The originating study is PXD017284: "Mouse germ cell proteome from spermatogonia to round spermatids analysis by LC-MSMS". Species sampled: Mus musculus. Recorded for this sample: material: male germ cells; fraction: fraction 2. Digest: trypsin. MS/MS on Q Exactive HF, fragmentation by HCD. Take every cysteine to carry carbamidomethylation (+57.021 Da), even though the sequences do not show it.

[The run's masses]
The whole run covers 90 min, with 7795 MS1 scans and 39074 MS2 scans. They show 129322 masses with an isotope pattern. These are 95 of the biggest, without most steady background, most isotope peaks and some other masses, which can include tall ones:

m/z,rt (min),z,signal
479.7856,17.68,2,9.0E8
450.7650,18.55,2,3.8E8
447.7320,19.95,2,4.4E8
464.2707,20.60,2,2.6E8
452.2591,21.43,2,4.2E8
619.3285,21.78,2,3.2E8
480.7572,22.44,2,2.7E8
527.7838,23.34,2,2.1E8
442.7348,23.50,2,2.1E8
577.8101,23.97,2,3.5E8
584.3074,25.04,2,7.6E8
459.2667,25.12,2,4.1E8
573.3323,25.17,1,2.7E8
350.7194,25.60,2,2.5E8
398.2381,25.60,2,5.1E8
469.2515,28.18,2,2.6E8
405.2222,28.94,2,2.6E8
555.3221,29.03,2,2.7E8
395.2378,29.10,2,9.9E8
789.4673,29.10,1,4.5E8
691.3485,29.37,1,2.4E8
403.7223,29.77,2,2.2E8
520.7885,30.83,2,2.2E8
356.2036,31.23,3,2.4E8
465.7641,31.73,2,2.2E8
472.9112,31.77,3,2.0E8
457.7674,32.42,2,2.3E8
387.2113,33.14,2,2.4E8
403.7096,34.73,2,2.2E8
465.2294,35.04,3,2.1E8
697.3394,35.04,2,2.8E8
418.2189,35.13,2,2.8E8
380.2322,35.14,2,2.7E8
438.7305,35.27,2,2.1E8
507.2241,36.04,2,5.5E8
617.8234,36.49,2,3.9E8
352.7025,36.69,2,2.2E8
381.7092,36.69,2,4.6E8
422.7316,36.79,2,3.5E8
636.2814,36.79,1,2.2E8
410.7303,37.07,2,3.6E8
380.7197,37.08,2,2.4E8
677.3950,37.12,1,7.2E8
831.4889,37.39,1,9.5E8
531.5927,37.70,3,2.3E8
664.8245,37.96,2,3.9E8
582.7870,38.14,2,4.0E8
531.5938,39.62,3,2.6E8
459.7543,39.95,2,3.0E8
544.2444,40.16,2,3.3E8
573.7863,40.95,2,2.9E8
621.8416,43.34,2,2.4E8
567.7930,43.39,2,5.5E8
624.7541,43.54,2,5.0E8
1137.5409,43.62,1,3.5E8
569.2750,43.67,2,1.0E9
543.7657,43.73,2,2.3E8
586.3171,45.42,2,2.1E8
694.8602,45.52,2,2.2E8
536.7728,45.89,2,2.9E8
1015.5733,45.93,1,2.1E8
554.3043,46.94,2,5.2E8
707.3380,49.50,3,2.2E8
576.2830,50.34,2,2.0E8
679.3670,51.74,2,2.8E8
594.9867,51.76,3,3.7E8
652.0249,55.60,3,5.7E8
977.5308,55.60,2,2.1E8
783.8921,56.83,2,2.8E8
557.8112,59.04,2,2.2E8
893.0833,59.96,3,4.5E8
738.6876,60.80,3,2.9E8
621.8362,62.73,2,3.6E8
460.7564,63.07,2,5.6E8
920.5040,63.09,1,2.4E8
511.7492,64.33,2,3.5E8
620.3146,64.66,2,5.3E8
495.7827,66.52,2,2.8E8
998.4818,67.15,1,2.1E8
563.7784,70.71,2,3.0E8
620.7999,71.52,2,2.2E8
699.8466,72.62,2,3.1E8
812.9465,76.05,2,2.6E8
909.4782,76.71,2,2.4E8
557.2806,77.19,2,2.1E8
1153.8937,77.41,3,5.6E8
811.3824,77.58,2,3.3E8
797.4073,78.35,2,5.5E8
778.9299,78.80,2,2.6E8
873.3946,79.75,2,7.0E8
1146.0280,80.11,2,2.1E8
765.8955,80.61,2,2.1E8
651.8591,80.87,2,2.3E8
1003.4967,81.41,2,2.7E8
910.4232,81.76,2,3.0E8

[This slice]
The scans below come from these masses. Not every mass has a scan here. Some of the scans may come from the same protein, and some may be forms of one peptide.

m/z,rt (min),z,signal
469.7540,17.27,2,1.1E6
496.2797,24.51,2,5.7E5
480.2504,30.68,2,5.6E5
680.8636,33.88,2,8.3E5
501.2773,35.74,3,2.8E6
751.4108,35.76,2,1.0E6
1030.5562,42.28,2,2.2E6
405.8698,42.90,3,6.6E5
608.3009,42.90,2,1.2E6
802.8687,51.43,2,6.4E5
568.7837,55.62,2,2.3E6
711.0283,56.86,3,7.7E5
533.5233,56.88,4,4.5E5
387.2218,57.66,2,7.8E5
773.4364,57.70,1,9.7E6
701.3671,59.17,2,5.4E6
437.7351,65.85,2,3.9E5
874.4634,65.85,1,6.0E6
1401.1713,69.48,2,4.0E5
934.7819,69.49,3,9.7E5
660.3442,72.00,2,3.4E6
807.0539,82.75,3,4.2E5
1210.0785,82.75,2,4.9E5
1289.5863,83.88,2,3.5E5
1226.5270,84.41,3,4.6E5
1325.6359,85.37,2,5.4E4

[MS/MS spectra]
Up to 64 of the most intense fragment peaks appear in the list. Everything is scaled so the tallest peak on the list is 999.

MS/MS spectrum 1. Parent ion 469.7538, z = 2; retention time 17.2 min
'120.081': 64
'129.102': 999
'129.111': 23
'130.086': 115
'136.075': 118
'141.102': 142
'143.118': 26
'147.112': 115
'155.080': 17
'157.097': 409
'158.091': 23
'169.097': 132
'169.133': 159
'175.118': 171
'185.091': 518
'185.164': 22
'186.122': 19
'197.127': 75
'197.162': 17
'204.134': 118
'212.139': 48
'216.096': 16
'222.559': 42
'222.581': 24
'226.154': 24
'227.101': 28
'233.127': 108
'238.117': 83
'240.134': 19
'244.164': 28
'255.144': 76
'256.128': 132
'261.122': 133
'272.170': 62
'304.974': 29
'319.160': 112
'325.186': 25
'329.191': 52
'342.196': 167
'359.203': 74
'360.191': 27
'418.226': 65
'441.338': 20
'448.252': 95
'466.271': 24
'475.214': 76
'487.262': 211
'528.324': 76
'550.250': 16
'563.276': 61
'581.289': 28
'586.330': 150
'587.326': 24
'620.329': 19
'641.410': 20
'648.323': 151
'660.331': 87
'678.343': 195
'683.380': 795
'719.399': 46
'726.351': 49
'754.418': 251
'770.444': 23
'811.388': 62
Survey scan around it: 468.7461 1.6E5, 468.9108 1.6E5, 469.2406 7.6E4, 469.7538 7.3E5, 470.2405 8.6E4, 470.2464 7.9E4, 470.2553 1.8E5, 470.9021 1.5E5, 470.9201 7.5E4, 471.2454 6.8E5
Marked peaks: y(6) = 683.380 | b(2) = 185.091 | a(2) = 157.097 | y(7) = 754.418 | y(4) = 487.262 | y(1) = 175.118 | y(6)²⁺ = 342.196 | int(PV-CO) = 169.133 | y(5) = 586.330 | int(PA-CO) = 141.102 | int(PA) = 169.097 | b(3) = 256.128 | b(3)-H2O = 238.117 | y(2)-NH3 = 255.144 | int(PV) = 197.127 | y(3) = 359.203 | y(2) = 272.170 | b(6)-NH3 = 563.276 | int(PVQ) = 325.186 | y(1)-NH3 = 158.091 | imm R = 129.111 | int(QS) = 216.096
Ranked matches:
  SPAPVQSPR (confidence 99%)
Protein: Histone lysine acetyltransferase CREBBP (Crebbp, P45481)

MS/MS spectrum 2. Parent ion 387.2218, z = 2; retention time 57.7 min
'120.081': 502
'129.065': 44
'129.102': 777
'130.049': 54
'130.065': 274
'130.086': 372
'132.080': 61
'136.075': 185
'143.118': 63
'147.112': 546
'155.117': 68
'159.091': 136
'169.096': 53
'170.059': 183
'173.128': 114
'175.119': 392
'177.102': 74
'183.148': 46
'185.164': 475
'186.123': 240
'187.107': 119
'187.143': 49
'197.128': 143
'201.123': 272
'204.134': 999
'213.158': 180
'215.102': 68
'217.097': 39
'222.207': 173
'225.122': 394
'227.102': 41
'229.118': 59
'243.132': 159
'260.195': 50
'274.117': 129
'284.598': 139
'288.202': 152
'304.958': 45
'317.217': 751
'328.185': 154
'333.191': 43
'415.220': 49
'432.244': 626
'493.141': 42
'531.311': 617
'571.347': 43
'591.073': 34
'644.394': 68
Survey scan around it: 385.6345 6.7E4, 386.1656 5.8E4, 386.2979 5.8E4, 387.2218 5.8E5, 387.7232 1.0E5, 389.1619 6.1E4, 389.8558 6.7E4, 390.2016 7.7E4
Marked peaks: y(2) = 204.134 | y(1)-H2O = 129.102 | y(3) = 317.217 | y(4) = 432.244 | y(5) = 531.311 | y(1) = 147.112 | int(LV-CO) = 185.164 | b(2)-H2O = 225.122 | y(1)-NH3 = 130.086 | int(DL-CO) = 201.123 | y(2)-H2O = 186.123 | int(LV) = 213.158 | b(2) = 243.132 | int(LVD) = 328.185 | y(2)-NH3 = 187.107 | y(6) = 644.394 | int(VD) = 215.102 | int(DL) = 229.118 | b(1) = 130.049 | y(4)-NH3 = 415.220
Ranked matches:
  (ac)-SLVDLGK (confidence 99%)
Protein: GA-binding protein subunit beta-1 (Gabpb1, Q00420) (or a close relative)

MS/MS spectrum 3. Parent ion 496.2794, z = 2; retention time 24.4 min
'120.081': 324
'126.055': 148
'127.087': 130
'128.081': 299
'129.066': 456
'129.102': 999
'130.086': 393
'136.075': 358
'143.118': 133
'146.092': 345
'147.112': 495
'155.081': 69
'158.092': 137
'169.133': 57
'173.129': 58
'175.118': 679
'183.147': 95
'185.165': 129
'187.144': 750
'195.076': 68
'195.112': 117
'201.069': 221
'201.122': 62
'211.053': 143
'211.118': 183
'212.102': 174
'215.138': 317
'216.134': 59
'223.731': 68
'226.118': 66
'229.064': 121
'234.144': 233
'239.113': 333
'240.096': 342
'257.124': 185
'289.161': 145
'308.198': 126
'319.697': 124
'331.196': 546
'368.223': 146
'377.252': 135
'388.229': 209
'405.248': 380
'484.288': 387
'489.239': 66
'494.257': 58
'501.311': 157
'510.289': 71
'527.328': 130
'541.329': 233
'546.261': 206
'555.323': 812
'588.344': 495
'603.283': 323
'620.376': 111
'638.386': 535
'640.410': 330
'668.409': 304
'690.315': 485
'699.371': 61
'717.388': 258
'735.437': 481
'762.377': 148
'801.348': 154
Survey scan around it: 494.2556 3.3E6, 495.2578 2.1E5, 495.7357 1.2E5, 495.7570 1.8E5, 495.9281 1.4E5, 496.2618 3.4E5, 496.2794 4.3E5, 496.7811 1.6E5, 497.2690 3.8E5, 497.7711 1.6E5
Marked peaks: y(1)-H2O = 129.102 | y(3) = 331.196 | y(6) = 638.386 | y(1) = 147.112 | y(7) = 735.437 | y(1)-NH3 = 130.086 | int(PPPL) = 405.248 | b(2)-NH3 = 240.096 | b(2)-H2O = 239.113 | y(2) = 234.144 | y(5) = 541.329 | b(2) = 257.124 | y(7)²⁺ = 368.223 | int(PPL) = 308.198 | y(6)²⁺ = 319.697 | y(6)-H2O = 620.376 | y(2)-H2O = 216.134
Ranked matches:
  QQPPPLPSK (confidence 99%)
Protein: Dedicator of cytokinesis protein 1 (Dock1, Q8BUR4)

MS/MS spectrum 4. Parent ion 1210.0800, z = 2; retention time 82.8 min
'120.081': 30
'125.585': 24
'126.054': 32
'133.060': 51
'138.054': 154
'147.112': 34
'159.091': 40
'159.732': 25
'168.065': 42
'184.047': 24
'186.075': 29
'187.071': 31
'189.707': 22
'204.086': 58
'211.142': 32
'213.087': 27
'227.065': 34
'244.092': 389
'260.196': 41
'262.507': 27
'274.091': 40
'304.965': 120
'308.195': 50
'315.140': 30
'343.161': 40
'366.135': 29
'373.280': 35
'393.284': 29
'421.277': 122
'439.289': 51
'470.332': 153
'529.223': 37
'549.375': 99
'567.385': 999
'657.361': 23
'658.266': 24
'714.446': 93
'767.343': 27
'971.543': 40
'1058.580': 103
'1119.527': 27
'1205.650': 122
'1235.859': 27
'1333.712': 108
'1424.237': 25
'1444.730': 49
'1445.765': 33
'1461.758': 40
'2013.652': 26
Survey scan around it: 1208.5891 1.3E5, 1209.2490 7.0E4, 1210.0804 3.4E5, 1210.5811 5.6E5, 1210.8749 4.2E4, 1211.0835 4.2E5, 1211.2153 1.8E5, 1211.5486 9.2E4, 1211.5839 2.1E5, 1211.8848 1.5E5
Marked peaks: y(5) = 567.385 | b(2) = 244.092 | y(4) = 470.332 | y(10) = 1205.650 | int(PPLL) = 421.277 | y(11) = 1333.712 | y(9) = 1058.580 | y(6) = 714.446 | int(PPL) = 308.195 | y(12)-NH3 = 1444.730 | y(2) = 260.196 | b(3) = 343.161 | imm W = 159.091 | y(12) = 1461.758 | b(5) = 529.223 | y(3) = 373.280 | y(1) = 147.112 | b(2)-NH3 = 227.065 | int(PL) = 211.142 | int(GE) = 187.071 | imm F = 120.081 | b(6) = 658.266
Ranked matches:
  DQVGEENWQQFSEQFPPLLK (confidence 99%)
Protein: Transportin-2 (Tnpo2, Q99LG2)

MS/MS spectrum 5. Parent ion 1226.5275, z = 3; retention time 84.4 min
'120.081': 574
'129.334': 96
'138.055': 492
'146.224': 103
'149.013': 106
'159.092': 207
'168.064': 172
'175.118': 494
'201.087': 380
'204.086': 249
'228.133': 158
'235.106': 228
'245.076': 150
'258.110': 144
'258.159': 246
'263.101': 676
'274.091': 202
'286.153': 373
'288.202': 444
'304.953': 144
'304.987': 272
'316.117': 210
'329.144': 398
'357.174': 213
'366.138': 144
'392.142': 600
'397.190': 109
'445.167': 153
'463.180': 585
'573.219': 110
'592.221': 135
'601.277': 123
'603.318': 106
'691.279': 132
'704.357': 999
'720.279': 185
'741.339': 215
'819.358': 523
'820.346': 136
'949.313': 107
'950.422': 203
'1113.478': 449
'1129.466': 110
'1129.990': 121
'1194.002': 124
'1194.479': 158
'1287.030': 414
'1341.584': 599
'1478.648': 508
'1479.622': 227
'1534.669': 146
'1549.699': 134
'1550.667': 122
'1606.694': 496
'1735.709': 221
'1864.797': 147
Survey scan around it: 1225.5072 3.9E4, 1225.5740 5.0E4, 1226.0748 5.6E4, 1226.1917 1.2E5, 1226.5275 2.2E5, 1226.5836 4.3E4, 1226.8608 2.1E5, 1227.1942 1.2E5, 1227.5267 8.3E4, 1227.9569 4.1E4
Marked peaks: y(6) = 704.357 | b(2) = 263.101 | b(3) = 392.142 | y(11) = 1341.584 | b(4) = 463.180 | imm F = 120.081 | b(7) = 819.358 | y(12) = 1478.648 | y(14) = 1606.694 | y(1) = 175.118 | y(9) = 1113.478 | y(2) = 288.202 | y(21)²⁺ = 1287.030 | int(AEQ) = 329.144 | int(EA) = 201.087 | int(VW) = 286.153 | int(VW-CO) = 258.159 | a(2) = 235.106 | int(EQV) = 357.174 | imm W = 159.092 | y(8) = 950.422 | b(6) = 720.279 | int(QV) = 228.133 | b(4)-H2O = 445.167 | int(DE) = 245.076 | y(16) = 1864.797 | y(25)-NH3²⁺ = 1534.669 | b(5) = 592.221 | y(13) = 1549.699 | y(20)²⁺ = 1194.002 | int(WVWE) = 601.277 | y(19)²⁺ = 1129.466 | y(5) = 603.318
Ranked matches:
  FDEAEQVWVWEYETEEGAHDLYMDTGEEIR at M+1 (confidence 99%)
Protein: DNA-directed RNA polymerase III subunit RPC8 (Polr3h, Q9D2C6)

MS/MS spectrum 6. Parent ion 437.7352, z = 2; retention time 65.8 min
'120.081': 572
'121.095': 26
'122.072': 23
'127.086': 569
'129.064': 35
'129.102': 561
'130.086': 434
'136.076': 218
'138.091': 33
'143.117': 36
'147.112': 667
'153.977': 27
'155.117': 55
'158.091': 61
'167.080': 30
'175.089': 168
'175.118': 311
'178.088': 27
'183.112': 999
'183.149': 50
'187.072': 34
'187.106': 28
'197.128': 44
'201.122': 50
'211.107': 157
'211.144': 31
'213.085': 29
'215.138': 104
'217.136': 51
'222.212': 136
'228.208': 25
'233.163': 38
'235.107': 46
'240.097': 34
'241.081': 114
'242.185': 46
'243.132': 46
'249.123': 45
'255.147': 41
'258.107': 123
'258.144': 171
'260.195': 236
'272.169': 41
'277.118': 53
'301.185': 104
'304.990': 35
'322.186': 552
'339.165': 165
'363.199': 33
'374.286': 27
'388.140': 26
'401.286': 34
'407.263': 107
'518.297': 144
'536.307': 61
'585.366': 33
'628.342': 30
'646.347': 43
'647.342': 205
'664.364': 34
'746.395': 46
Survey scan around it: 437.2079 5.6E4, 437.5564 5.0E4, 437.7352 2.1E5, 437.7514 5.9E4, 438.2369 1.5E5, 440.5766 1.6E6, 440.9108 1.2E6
Marked peaks: a(2) = 183.112 | y(1) = 147.112 | imm F = 120.081 | y(1)-H2O = 129.102 | y(1)-NH3 = 130.086 | y(2) = 260.195 | y(5)-NH3 = 647.342 | b(3) = 339.165 | b(2) = 211.107 | y(4)-H2O = 518.297 | int(QE) = 258.107 | y(3) = 407.263 | y(4) = 536.307 | int(EF) = 277.118 | y(2)-H2O = 242.185 | int(EF-CO) = 249.123 | y(5)-H2O = 646.347 | int(QE-H2O) = 240.097 | y(5) = 664.364
Ranked matches:
  (pyro)-QVQEFLK (confidence 99%)
Protein: Protein disulfide-isomerase A4 (Pdia4, P08003)

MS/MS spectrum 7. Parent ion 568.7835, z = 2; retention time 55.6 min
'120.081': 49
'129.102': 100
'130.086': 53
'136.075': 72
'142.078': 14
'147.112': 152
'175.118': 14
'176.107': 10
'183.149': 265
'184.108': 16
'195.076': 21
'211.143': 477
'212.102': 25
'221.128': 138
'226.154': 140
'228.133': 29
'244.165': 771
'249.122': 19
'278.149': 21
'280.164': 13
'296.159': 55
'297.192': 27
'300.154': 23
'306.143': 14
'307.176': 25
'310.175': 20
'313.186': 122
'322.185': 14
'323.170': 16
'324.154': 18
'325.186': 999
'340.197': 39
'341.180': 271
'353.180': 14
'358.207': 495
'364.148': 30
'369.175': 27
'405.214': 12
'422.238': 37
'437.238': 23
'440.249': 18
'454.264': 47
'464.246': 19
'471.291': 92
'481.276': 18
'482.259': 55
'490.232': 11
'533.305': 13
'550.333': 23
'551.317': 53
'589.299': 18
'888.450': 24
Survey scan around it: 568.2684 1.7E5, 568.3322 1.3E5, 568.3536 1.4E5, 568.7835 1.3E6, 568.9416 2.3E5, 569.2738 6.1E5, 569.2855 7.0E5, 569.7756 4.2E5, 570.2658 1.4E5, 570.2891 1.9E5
Marked peaks: y(2) = 244.165 | y(3)-H2O = 341.180 | y(1) = 147.112 | y(2)-H2O = 226.154 | a(2) = 221.128 | y(1)-H2O = 129.102 | y(1)-NH3 = 130.086 | imm F = 120.081 | b(3) = 364.148 | y(8) = 888.450 | int(DAI) = 300.154 | b(2) = 249.122 | y(5) = 589.299 | y(4) = 490.232
Ranked matches:
  TFDAIVMDPK (confidence 99%)
Protein: Protein disulfide-isomerase A4 (Pdia4, P08003)

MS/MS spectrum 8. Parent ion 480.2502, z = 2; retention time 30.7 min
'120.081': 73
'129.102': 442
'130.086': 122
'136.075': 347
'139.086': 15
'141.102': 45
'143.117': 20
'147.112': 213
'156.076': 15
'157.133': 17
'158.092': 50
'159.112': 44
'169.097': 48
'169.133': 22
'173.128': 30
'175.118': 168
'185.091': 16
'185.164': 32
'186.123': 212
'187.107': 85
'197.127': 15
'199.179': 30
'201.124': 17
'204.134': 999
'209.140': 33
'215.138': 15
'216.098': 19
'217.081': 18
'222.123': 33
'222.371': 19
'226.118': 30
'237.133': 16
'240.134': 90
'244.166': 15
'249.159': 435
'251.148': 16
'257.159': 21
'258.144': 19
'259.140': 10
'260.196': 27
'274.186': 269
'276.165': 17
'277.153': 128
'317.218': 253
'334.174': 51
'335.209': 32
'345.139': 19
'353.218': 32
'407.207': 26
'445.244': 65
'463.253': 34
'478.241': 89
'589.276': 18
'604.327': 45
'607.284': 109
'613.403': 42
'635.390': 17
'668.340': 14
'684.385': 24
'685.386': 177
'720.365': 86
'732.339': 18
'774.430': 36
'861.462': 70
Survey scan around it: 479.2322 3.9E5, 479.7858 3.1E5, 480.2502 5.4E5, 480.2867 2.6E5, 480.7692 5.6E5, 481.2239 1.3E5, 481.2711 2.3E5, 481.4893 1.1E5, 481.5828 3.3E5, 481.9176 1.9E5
Marked peaks: y(1) = 175.118 | b(5)²⁺ = 277.153 | y(5) = 607.284 | b(2) = 240.134 | y(4) = 478.241 | y(6) = 720.365 | y(1)-NH3 = 158.092 | b(2)-H2O = 222.123 | b(3) = 353.218 | b(3)-H2O = 335.209 | y(3) = 407.207 | y(5)-H2O = 589.276 | y(2) = 276.165 | y(2)-NH3 = 259.140
Ranked matches:
  (pyro)-QKLEAMTR (confidence 99%)
Protein: GA-binding protein subunit beta-1 (Gabpb1, Q00420)

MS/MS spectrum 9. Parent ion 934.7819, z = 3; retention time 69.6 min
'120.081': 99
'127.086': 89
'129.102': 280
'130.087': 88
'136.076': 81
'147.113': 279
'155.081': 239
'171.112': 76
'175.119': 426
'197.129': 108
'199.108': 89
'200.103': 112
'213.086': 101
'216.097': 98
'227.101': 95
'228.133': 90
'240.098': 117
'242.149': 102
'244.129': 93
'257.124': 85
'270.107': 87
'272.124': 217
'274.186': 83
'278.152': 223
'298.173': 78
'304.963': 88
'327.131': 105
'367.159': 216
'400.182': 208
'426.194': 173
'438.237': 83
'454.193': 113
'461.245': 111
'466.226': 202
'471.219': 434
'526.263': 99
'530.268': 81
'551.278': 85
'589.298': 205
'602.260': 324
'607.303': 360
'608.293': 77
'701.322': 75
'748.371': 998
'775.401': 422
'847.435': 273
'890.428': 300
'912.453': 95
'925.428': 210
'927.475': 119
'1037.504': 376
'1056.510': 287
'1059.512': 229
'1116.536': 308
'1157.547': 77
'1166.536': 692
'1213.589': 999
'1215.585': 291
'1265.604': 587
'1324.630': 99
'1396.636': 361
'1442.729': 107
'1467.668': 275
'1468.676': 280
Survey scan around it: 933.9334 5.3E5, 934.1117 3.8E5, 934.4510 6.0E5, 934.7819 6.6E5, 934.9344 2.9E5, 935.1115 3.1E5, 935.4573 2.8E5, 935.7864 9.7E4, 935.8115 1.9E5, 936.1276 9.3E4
Marked peaks: y(11) = 1213.589 | y(6) = 748.371 | y(11)²⁺ = 607.303 | int(PMLEM) = 602.260 | y(10) = 1116.536 | b(11) = 1056.510 | y(1)-H2O = 129.102 | y(1) = 147.113 | y(7) = 847.435 | y(9) = 1059.512 | y(2) = 278.152 | int(PSS) = 272.124 | int(PGPD) = 367.159 | int(PGPDV) = 466.226 | b(10) = 927.475 | b(2) = 197.129 | y(12)-NH3 = 1324.630 | y(1)-NH3 = 130.087 | int(GPD) = 270.107 | b(6)-H2O = 551.278 | y(9)²⁺ = 530.268 | b(3) = 298.173 | b(12) = 1157.547
Ranked matches:
  VPTPSSVTSAETSSQQPGPDVPMLEMK at M+2 (confidence 90%)
Protein: Histone lysine acetyltransferase CREBBP (Crebbp, P45481)

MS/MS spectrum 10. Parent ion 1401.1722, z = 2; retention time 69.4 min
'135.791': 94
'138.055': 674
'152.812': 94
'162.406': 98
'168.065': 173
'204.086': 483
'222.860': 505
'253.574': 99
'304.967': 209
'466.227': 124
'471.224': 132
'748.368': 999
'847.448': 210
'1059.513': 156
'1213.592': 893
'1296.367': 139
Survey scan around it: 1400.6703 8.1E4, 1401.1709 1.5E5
Marked peaks: y(6) = 748.368 | y(11) = 1213.592 | y(7) = 847.448 | y(9) = 1059.513 | int(PMLE) = 471.224 | int(PGPDV) = 466.227
Ranked matches:
  VPTPSSVTSAETSSQQPGPDVPMLEMK at M+1 (confidence 60%)
  something unlisted (confidence 40%)
Protein: Histone lysine acetyltransferase CREBBP (Crebbp, P45481), if the peptide is right

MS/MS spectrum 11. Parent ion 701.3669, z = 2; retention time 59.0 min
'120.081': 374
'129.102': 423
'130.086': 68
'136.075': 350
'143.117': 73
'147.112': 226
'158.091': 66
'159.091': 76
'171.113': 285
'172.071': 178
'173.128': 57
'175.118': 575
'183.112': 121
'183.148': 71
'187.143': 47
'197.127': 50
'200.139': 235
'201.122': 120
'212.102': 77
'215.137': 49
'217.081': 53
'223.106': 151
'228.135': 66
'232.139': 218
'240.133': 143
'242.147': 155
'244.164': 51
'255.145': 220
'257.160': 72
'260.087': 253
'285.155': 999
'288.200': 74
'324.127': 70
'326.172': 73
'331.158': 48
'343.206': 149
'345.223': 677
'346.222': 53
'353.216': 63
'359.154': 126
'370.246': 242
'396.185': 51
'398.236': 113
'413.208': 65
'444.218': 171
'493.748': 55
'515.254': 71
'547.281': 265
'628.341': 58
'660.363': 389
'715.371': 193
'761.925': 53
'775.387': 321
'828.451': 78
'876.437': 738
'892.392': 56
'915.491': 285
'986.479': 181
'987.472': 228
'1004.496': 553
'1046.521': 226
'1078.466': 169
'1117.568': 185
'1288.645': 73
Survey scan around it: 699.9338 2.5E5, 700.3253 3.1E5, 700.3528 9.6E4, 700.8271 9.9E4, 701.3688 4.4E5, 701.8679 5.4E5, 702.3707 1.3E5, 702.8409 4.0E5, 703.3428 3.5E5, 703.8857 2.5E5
Marked peaks: b(3) = 285.155 | y(8) = 876.437 | y(3) = 345.223 | y(1) = 175.118 | y(9) = 1004.496 | y(6) = 660.363 | y(7) = 775.387 | b(2) = 171.113 | y(5) = 547.281 | int(SDG) = 260.087 | a(4) = 370.246 | int(NL-CO) = 200.139 | y(9)-NH3 = 987.472 | y(10) = 1117.568 | y(9)-H2O = 986.479 | int(GN) = 172.071 | int(LQ) = 242.147 | int(LS-H2O) = 183.112 | int(LS) = 201.122 | b(4) = 398.236 | y(2) = 288.200 | y(12) = 1288.645 | a(2) = 143.117 | a(3) = 257.160 | y(1)-NH3 = 158.091 | int(NL) = 228.135 | int(LS-CO) = 173.128 | y(9)-H2O²⁺ = 493.748 | int(TD) = 217.081
Ranked matches:
  IGNLQTDLSDGLR (confidence 99%)
Protein: Filamin-B (Flnb, Q80X90)

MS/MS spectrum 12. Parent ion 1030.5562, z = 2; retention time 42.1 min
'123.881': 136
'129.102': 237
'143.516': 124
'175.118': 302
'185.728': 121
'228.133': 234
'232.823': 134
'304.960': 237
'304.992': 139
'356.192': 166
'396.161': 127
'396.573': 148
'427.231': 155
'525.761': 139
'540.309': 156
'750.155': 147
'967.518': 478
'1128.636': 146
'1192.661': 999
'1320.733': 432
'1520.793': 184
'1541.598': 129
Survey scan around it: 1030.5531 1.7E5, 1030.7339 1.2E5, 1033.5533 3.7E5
Marked peaks: y(10) = 1192.661 | y(8) = 967.518 | y(12) = 1320.733 | y(1) = 175.118 | b(2) = 228.133 | y(14) = 1520.793 | b(3) = 356.192 | b(5) = 540.309 | b(4) = 427.231
Ranked matches:
  VQQALAEGAPKPEPEQVIR (confidence 90%)
Protein: Isoform 2 of Probable E3 ubiquitin-protein ligase DTX2 (Dtx2, Q8R3P2-2)

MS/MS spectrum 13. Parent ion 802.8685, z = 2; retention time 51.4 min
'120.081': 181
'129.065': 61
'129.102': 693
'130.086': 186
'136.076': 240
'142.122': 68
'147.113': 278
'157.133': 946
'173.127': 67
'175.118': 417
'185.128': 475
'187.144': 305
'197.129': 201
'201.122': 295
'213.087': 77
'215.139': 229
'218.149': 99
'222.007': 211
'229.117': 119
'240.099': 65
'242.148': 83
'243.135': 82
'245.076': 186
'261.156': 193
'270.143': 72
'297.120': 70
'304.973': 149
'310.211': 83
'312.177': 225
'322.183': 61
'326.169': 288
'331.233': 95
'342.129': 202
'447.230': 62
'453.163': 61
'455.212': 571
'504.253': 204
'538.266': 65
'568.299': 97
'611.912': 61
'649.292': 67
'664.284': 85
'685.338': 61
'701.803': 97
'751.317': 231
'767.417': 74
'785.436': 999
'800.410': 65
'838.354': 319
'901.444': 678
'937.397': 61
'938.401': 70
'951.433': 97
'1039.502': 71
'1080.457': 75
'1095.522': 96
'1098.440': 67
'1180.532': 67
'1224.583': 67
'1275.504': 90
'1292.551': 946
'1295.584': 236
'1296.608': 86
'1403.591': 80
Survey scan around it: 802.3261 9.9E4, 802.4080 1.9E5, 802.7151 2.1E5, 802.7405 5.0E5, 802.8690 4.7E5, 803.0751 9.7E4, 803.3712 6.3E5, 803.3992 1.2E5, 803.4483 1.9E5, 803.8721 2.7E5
Marked peaks: a(2) = 157.133 | y(11) = 1292.551 | y(1)-H2O = 129.102 | int(PDEL) = 455.212 | b(2) = 185.128 | y(7) = 838.354 | y(1) = 147.113 | y(6) = 751.317 | y(4) = 504.253 | int(PDE) = 342.129 | y(2) = 261.156 | y(1)-NH3 = 130.086 | y(8) = 951.433 | y(12)-H2O²⁺ = 701.803 | y(5) = 664.284 | y(12)-NH3 = 1403.591 | y(3) = 447.230
Ranked matches:
  AIQPDELSSCGWNK (confidence 99%)
Protein: Ras-specific guanine nucleotide-releasing factor RalGPS2 (Ralgps2, Q9ERD6)

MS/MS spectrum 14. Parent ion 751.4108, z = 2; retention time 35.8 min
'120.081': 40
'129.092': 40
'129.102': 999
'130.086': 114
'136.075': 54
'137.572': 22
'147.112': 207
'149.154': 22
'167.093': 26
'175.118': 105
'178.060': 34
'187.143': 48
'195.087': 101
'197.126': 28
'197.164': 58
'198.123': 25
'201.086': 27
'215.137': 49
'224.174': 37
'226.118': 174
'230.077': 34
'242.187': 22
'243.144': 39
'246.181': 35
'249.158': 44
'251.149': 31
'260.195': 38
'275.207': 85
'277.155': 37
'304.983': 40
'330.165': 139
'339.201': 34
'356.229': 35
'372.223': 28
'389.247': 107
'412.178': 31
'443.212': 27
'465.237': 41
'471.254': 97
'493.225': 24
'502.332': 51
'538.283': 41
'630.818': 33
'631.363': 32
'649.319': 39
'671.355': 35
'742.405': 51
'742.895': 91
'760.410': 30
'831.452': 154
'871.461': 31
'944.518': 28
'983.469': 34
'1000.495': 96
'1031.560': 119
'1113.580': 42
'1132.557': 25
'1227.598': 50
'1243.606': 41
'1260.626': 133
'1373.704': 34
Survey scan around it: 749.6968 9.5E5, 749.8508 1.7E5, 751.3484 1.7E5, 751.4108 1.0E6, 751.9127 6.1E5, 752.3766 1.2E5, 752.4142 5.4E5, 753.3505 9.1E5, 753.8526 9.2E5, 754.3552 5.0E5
Marked peaks: y(1)-H2O = 129.102 | y(1) = 147.112 | y(7) = 831.452 | y(11) = 1260.626 | y(9) = 1031.560 | y(1)-NH3 = 130.086 | y(3) = 389.247 | b(4) = 471.254 | b(9) = 1000.495 | precursor-NH3²⁺ = 742.895 | y(2) = 275.207 | b(7) = 742.405 | y(4) = 502.332 | b(11) = 1227.598 | b(10) = 1113.580 | y(11)-NH3 = 1243.606 | int(NK) = 243.144 | b(2)-H2O = 224.174 | b(3) = 356.229 | b(6) = 671.355 | y(12) = 1373.704 | b(9)-NH3 = 983.469 | int(ND) = 230.077 | b(3)-NH3 = 339.201 | y(11)²⁺ = 630.818 | y(5) = 631.363 | b(8) = 871.461 | y(6) = 760.410 | y(8) = 944.518 | y(3)-NH3 = 372.223 | int(AE) = 201.086 | int(IAEE) = 443.212 | b(2) = 242.187
Ranked matches:
  KLNDSIAEELNKK (confidence 99%)
Protein: DNA-directed RNA polymerase III subunit RPC8 (Polr3h, Q9D2C6)

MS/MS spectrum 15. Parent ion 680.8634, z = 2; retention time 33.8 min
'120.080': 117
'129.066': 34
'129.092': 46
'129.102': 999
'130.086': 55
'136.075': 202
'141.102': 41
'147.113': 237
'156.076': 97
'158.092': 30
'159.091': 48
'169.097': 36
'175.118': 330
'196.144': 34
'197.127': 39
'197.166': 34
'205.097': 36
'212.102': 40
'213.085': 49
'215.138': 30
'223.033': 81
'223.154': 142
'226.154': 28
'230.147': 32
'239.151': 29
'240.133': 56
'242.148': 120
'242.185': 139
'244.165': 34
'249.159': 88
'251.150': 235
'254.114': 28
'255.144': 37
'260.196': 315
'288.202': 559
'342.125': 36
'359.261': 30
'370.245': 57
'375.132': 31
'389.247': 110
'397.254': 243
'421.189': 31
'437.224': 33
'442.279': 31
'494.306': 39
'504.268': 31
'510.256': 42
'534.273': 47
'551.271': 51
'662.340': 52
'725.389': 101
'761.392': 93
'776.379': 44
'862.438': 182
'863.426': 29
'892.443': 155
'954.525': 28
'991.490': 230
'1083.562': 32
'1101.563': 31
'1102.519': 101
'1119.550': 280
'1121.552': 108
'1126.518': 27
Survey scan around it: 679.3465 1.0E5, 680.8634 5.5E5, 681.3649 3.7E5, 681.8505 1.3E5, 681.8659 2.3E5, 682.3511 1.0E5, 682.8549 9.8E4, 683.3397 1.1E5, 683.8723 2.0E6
Marked peaks: y(2) = 288.202 | y(1) = 175.118 | y(9) = 1119.550 | y(8) = 991.490 | y(7) = 862.438 | b(2) = 242.185 | y(9)-NH3 = 1102.519 | y(6) = 761.392 | b(3) = 370.245 | y(5) = 662.340 | y(9)-H2O²⁺ = 551.271 | y(4) = 534.273 | int(QMD) = 375.132 | y(1)-NH3 = 158.092
Ranked matches:
  LKQETVQMDIR (confidence 99%)
Protein: Intraflagellar transport protein 57 homolog (Ift57, Q8BXG3)

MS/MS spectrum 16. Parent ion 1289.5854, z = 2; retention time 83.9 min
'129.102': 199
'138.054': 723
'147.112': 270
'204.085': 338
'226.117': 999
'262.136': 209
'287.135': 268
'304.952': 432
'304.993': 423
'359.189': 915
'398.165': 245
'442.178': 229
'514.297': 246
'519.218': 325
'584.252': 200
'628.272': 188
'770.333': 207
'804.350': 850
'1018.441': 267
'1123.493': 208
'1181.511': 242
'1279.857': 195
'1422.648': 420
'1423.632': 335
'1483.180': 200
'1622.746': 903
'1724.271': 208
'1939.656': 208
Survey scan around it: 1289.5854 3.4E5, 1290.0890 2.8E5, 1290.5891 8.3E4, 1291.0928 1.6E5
Marked peaks: int(PQ) = 226.117 | y(3) = 359.189 | y(14) = 1622.746 | y(7) = 804.350 | y(12) = 1422.648 | y(4) = 519.218 | y(1) = 147.112 | y(9) = 1018.441 | b(4) = 398.165 | y(10) = 1181.511 | y(2) = 262.136 | y(1)-H2O = 129.102
Ranked matches:
  DGPQWTDGVTVLQYVDGDLCPDK (confidence 99%)
Protein: Cation-independent mannose-6-phosphate receptor (Igf2r, Q07113)

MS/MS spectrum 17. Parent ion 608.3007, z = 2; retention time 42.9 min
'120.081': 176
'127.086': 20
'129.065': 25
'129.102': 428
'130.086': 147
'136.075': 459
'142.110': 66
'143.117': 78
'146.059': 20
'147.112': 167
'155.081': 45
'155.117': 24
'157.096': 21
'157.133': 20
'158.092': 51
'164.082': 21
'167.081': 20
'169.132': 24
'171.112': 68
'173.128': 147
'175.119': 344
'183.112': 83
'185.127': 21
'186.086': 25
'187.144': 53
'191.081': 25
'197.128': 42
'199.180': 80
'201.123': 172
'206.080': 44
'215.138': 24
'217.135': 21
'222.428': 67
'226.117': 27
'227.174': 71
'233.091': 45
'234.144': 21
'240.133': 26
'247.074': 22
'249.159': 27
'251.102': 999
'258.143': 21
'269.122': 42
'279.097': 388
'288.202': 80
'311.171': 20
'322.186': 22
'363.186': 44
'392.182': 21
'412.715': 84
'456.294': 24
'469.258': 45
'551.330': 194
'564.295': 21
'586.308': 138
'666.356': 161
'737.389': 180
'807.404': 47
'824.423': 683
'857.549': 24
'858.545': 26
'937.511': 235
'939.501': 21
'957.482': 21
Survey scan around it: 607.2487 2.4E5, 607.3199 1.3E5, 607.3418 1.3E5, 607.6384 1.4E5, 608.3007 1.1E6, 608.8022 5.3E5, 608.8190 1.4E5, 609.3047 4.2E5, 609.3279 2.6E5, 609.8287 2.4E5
Marked peaks: a(2) = 251.102 | y(7) = 824.423 | imm Y = 136.075 | b(2) = 279.097 | y(1) = 175.119 | y(8) = 937.511 | y(4) = 551.330 | y(6) = 737.389 | imm F = 120.081 | int(LS) = 201.123 | y(5) = 666.356 | int(LS-CO) = 173.128 | y(7)²⁺ = 412.715 | int(LS-H2O) = 183.112 | y(1)-NH3 = 158.092 | y(7)-NH3 = 807.404 | y(8)²⁺ = 469.258 | b(3) = 392.182
Ranked matches:
  DYLSADTFKR (confidence 99%)
Protein: Endoplasmic reticulum aminopeptidase 1 (Erap1, Q9EQH2)

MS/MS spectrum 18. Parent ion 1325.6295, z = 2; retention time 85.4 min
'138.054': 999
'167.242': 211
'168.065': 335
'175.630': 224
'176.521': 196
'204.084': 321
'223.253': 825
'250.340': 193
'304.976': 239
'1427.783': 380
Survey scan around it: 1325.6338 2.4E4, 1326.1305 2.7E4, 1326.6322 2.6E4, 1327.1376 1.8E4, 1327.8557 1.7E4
Marked peaks: y(13) = 1427.783
Ranked matches:
  AFEQPQEYDDPNATISNILSELR (confidence 60%)
  something unlisted (confidence 40%)
Protein: Intraflagellar transport protein 57 homolog (Ift57, Q8BXG3), if the peptide is right

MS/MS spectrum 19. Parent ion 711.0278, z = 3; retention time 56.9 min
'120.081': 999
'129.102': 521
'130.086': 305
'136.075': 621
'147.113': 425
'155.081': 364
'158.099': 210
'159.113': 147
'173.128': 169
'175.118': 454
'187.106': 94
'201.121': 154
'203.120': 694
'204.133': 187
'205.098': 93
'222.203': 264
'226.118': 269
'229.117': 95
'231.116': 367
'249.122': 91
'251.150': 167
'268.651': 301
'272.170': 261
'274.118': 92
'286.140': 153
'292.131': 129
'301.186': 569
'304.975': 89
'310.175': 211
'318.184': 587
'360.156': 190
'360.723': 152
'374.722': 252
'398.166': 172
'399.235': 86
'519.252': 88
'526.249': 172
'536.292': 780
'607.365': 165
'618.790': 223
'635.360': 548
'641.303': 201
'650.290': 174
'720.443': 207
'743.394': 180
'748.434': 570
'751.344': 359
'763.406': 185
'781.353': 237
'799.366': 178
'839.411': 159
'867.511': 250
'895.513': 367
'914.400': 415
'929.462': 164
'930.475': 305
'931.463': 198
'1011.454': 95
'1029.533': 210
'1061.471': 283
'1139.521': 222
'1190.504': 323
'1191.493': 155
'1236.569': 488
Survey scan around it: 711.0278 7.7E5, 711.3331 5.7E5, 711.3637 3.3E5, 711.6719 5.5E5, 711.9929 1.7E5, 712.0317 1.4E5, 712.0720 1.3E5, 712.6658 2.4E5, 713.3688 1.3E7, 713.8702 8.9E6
Marked peaks: imm F = 120.081 | b(4) = 536.292 | imm Y = 136.075 | b(5)²⁺ = 318.184 | b(6) = 748.434 | b(5) = 635.360 | y(1)-H2O = 129.102 | y(12) = 1236.569 | y(1) = 147.113 | b(7) = 895.513 | int(PG) = 155.081 | y(1)-NH3 = 130.086 | b(4)²⁺ = 268.651 | int(PGA) = 226.118 | b(6)²⁺ = 374.722 | a(7) = 867.511 | y(12)²⁺ = 618.790 | y(11) = 1139.521 | y(2) = 310.175 | y(17)²⁺ = 931.463 | int(PGAGD) = 398.166 | y(4) = 526.249 | int(IS-CO) = 173.128 | a(5) = 607.365 | y(7) = 839.411 | int(IS) = 201.121 | y(9) = 1011.454 | b(3) = 399.235
Ranked matches:
  RLEHVIFPGAGDEAISEYK (confidence 99%)
Protein: Dedicator of cytokinesis protein 1 (Dock1, Q8BUR4)

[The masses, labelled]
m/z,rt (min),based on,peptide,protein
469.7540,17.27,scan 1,SPAPVQSPR,Crebbp
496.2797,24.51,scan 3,QQPPPLPSK,Dock1
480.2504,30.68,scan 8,(pyro)-QKLEAMTR,Gabpb1
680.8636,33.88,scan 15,LKQETVQMDIR,Ift57
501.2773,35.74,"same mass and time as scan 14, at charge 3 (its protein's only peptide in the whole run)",KLNDSIAEELNKK,Polr3h (rests on one peptide)
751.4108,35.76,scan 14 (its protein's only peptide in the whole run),KLNDSIAEELNKK,Polr3h (rests on one peptide)
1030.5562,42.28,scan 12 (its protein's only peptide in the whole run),VQQALAEGAPKPEPEQVIR,Dtx2 (rests on one peptide)
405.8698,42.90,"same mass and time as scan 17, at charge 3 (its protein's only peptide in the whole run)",DYLSADTFKR,Erap1 (rests on one peptide)
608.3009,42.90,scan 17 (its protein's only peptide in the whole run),DYLSADTFKR,Erap1 (rests on one peptide)
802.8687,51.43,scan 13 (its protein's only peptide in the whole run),AIQPDELSSCGWNK,Ralgps2 (rests on one peptide)
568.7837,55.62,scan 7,TFDAIVMDPK,Pdia4
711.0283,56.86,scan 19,RLEHVIFPGAGDEAISEYK,Dock1
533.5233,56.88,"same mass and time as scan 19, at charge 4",RLEHVIFPGAGDEAISEYK,Dock1
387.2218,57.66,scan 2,(ac)-SLVDLGK,Gabpb1 (or a close relative)
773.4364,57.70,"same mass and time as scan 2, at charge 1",(ac)-SLVDLGK,Gabpb1 (or a close relative)
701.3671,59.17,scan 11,IGNLQTDLSDGLR,Flnb
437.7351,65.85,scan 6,(pyro)-QVQEFLK,Pdia4
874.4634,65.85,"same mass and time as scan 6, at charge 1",(pyro)-QVQEFLK,Pdia4
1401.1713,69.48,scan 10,VPTPSSVTSAETSSQQPGPDVPMLEMK at M+1 (uncertain),"Crebbp, if the peptide is right"
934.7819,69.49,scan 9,VPTPSSVTSAETSSQQPGPDVPMLEMK at M+2,Crebbp
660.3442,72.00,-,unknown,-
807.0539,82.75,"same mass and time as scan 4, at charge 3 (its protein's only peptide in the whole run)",DQVGEENWQQFSEQFPPLLK,Tnpo2 (rests on one peptide)
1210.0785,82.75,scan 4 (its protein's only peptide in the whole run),DQVGEENWQQFSEQFPPLLK,Tnpo2 (rests on one peptide)
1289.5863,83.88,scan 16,DGPQWTDGVTVLQYVDGDLCPDK,Igf2r
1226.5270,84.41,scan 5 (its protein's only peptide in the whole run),FDEAEQVWVWEYETEEGAHDLYMDTGEEIR at M+1,Polr3h (rests on one peptide)
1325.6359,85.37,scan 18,AFEQPQEYDDPNATISNILSELR (uncertain),"Ift57, if the peptide is right"

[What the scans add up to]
- Scans 1 and 9: 2 peptides of Histone lysine acetyltransferase CREBBP (Crebbp, P45481). These scans cover residues 973-999 and 2344-2352 of its 2441 residues. Scan 10 may belong here too.
- Scans 2 and 8: 2 peptides of GA-binding protein subunit beta-1 (Gabpb1, Q00420). These scans cover residues 2-8 and 368-375 of its 383 residues. 1 of the peptides could also come from a close relative.
- Scans 3 and 19: 2 peptides of Dedicator of cytokinesis protein 1 (Dock1, Q8BUR4). These scans cover residues 461-479 and 1835-1843 of its 1865 residues.
- Scans 5 and 14: 2 peptides of DNA-directed RNA polymerase III subunit RPC8 (Polr3h, Q9D2C6). These scans cover residues 21-33 and 120-149 of its 204 residues.
- Scans 6 and 7: 2 peptides of Protein disulfide-isomerase A4 (Pdia4, P08003). These scans cover residues 288-294 and 527-536 of its 638 residues.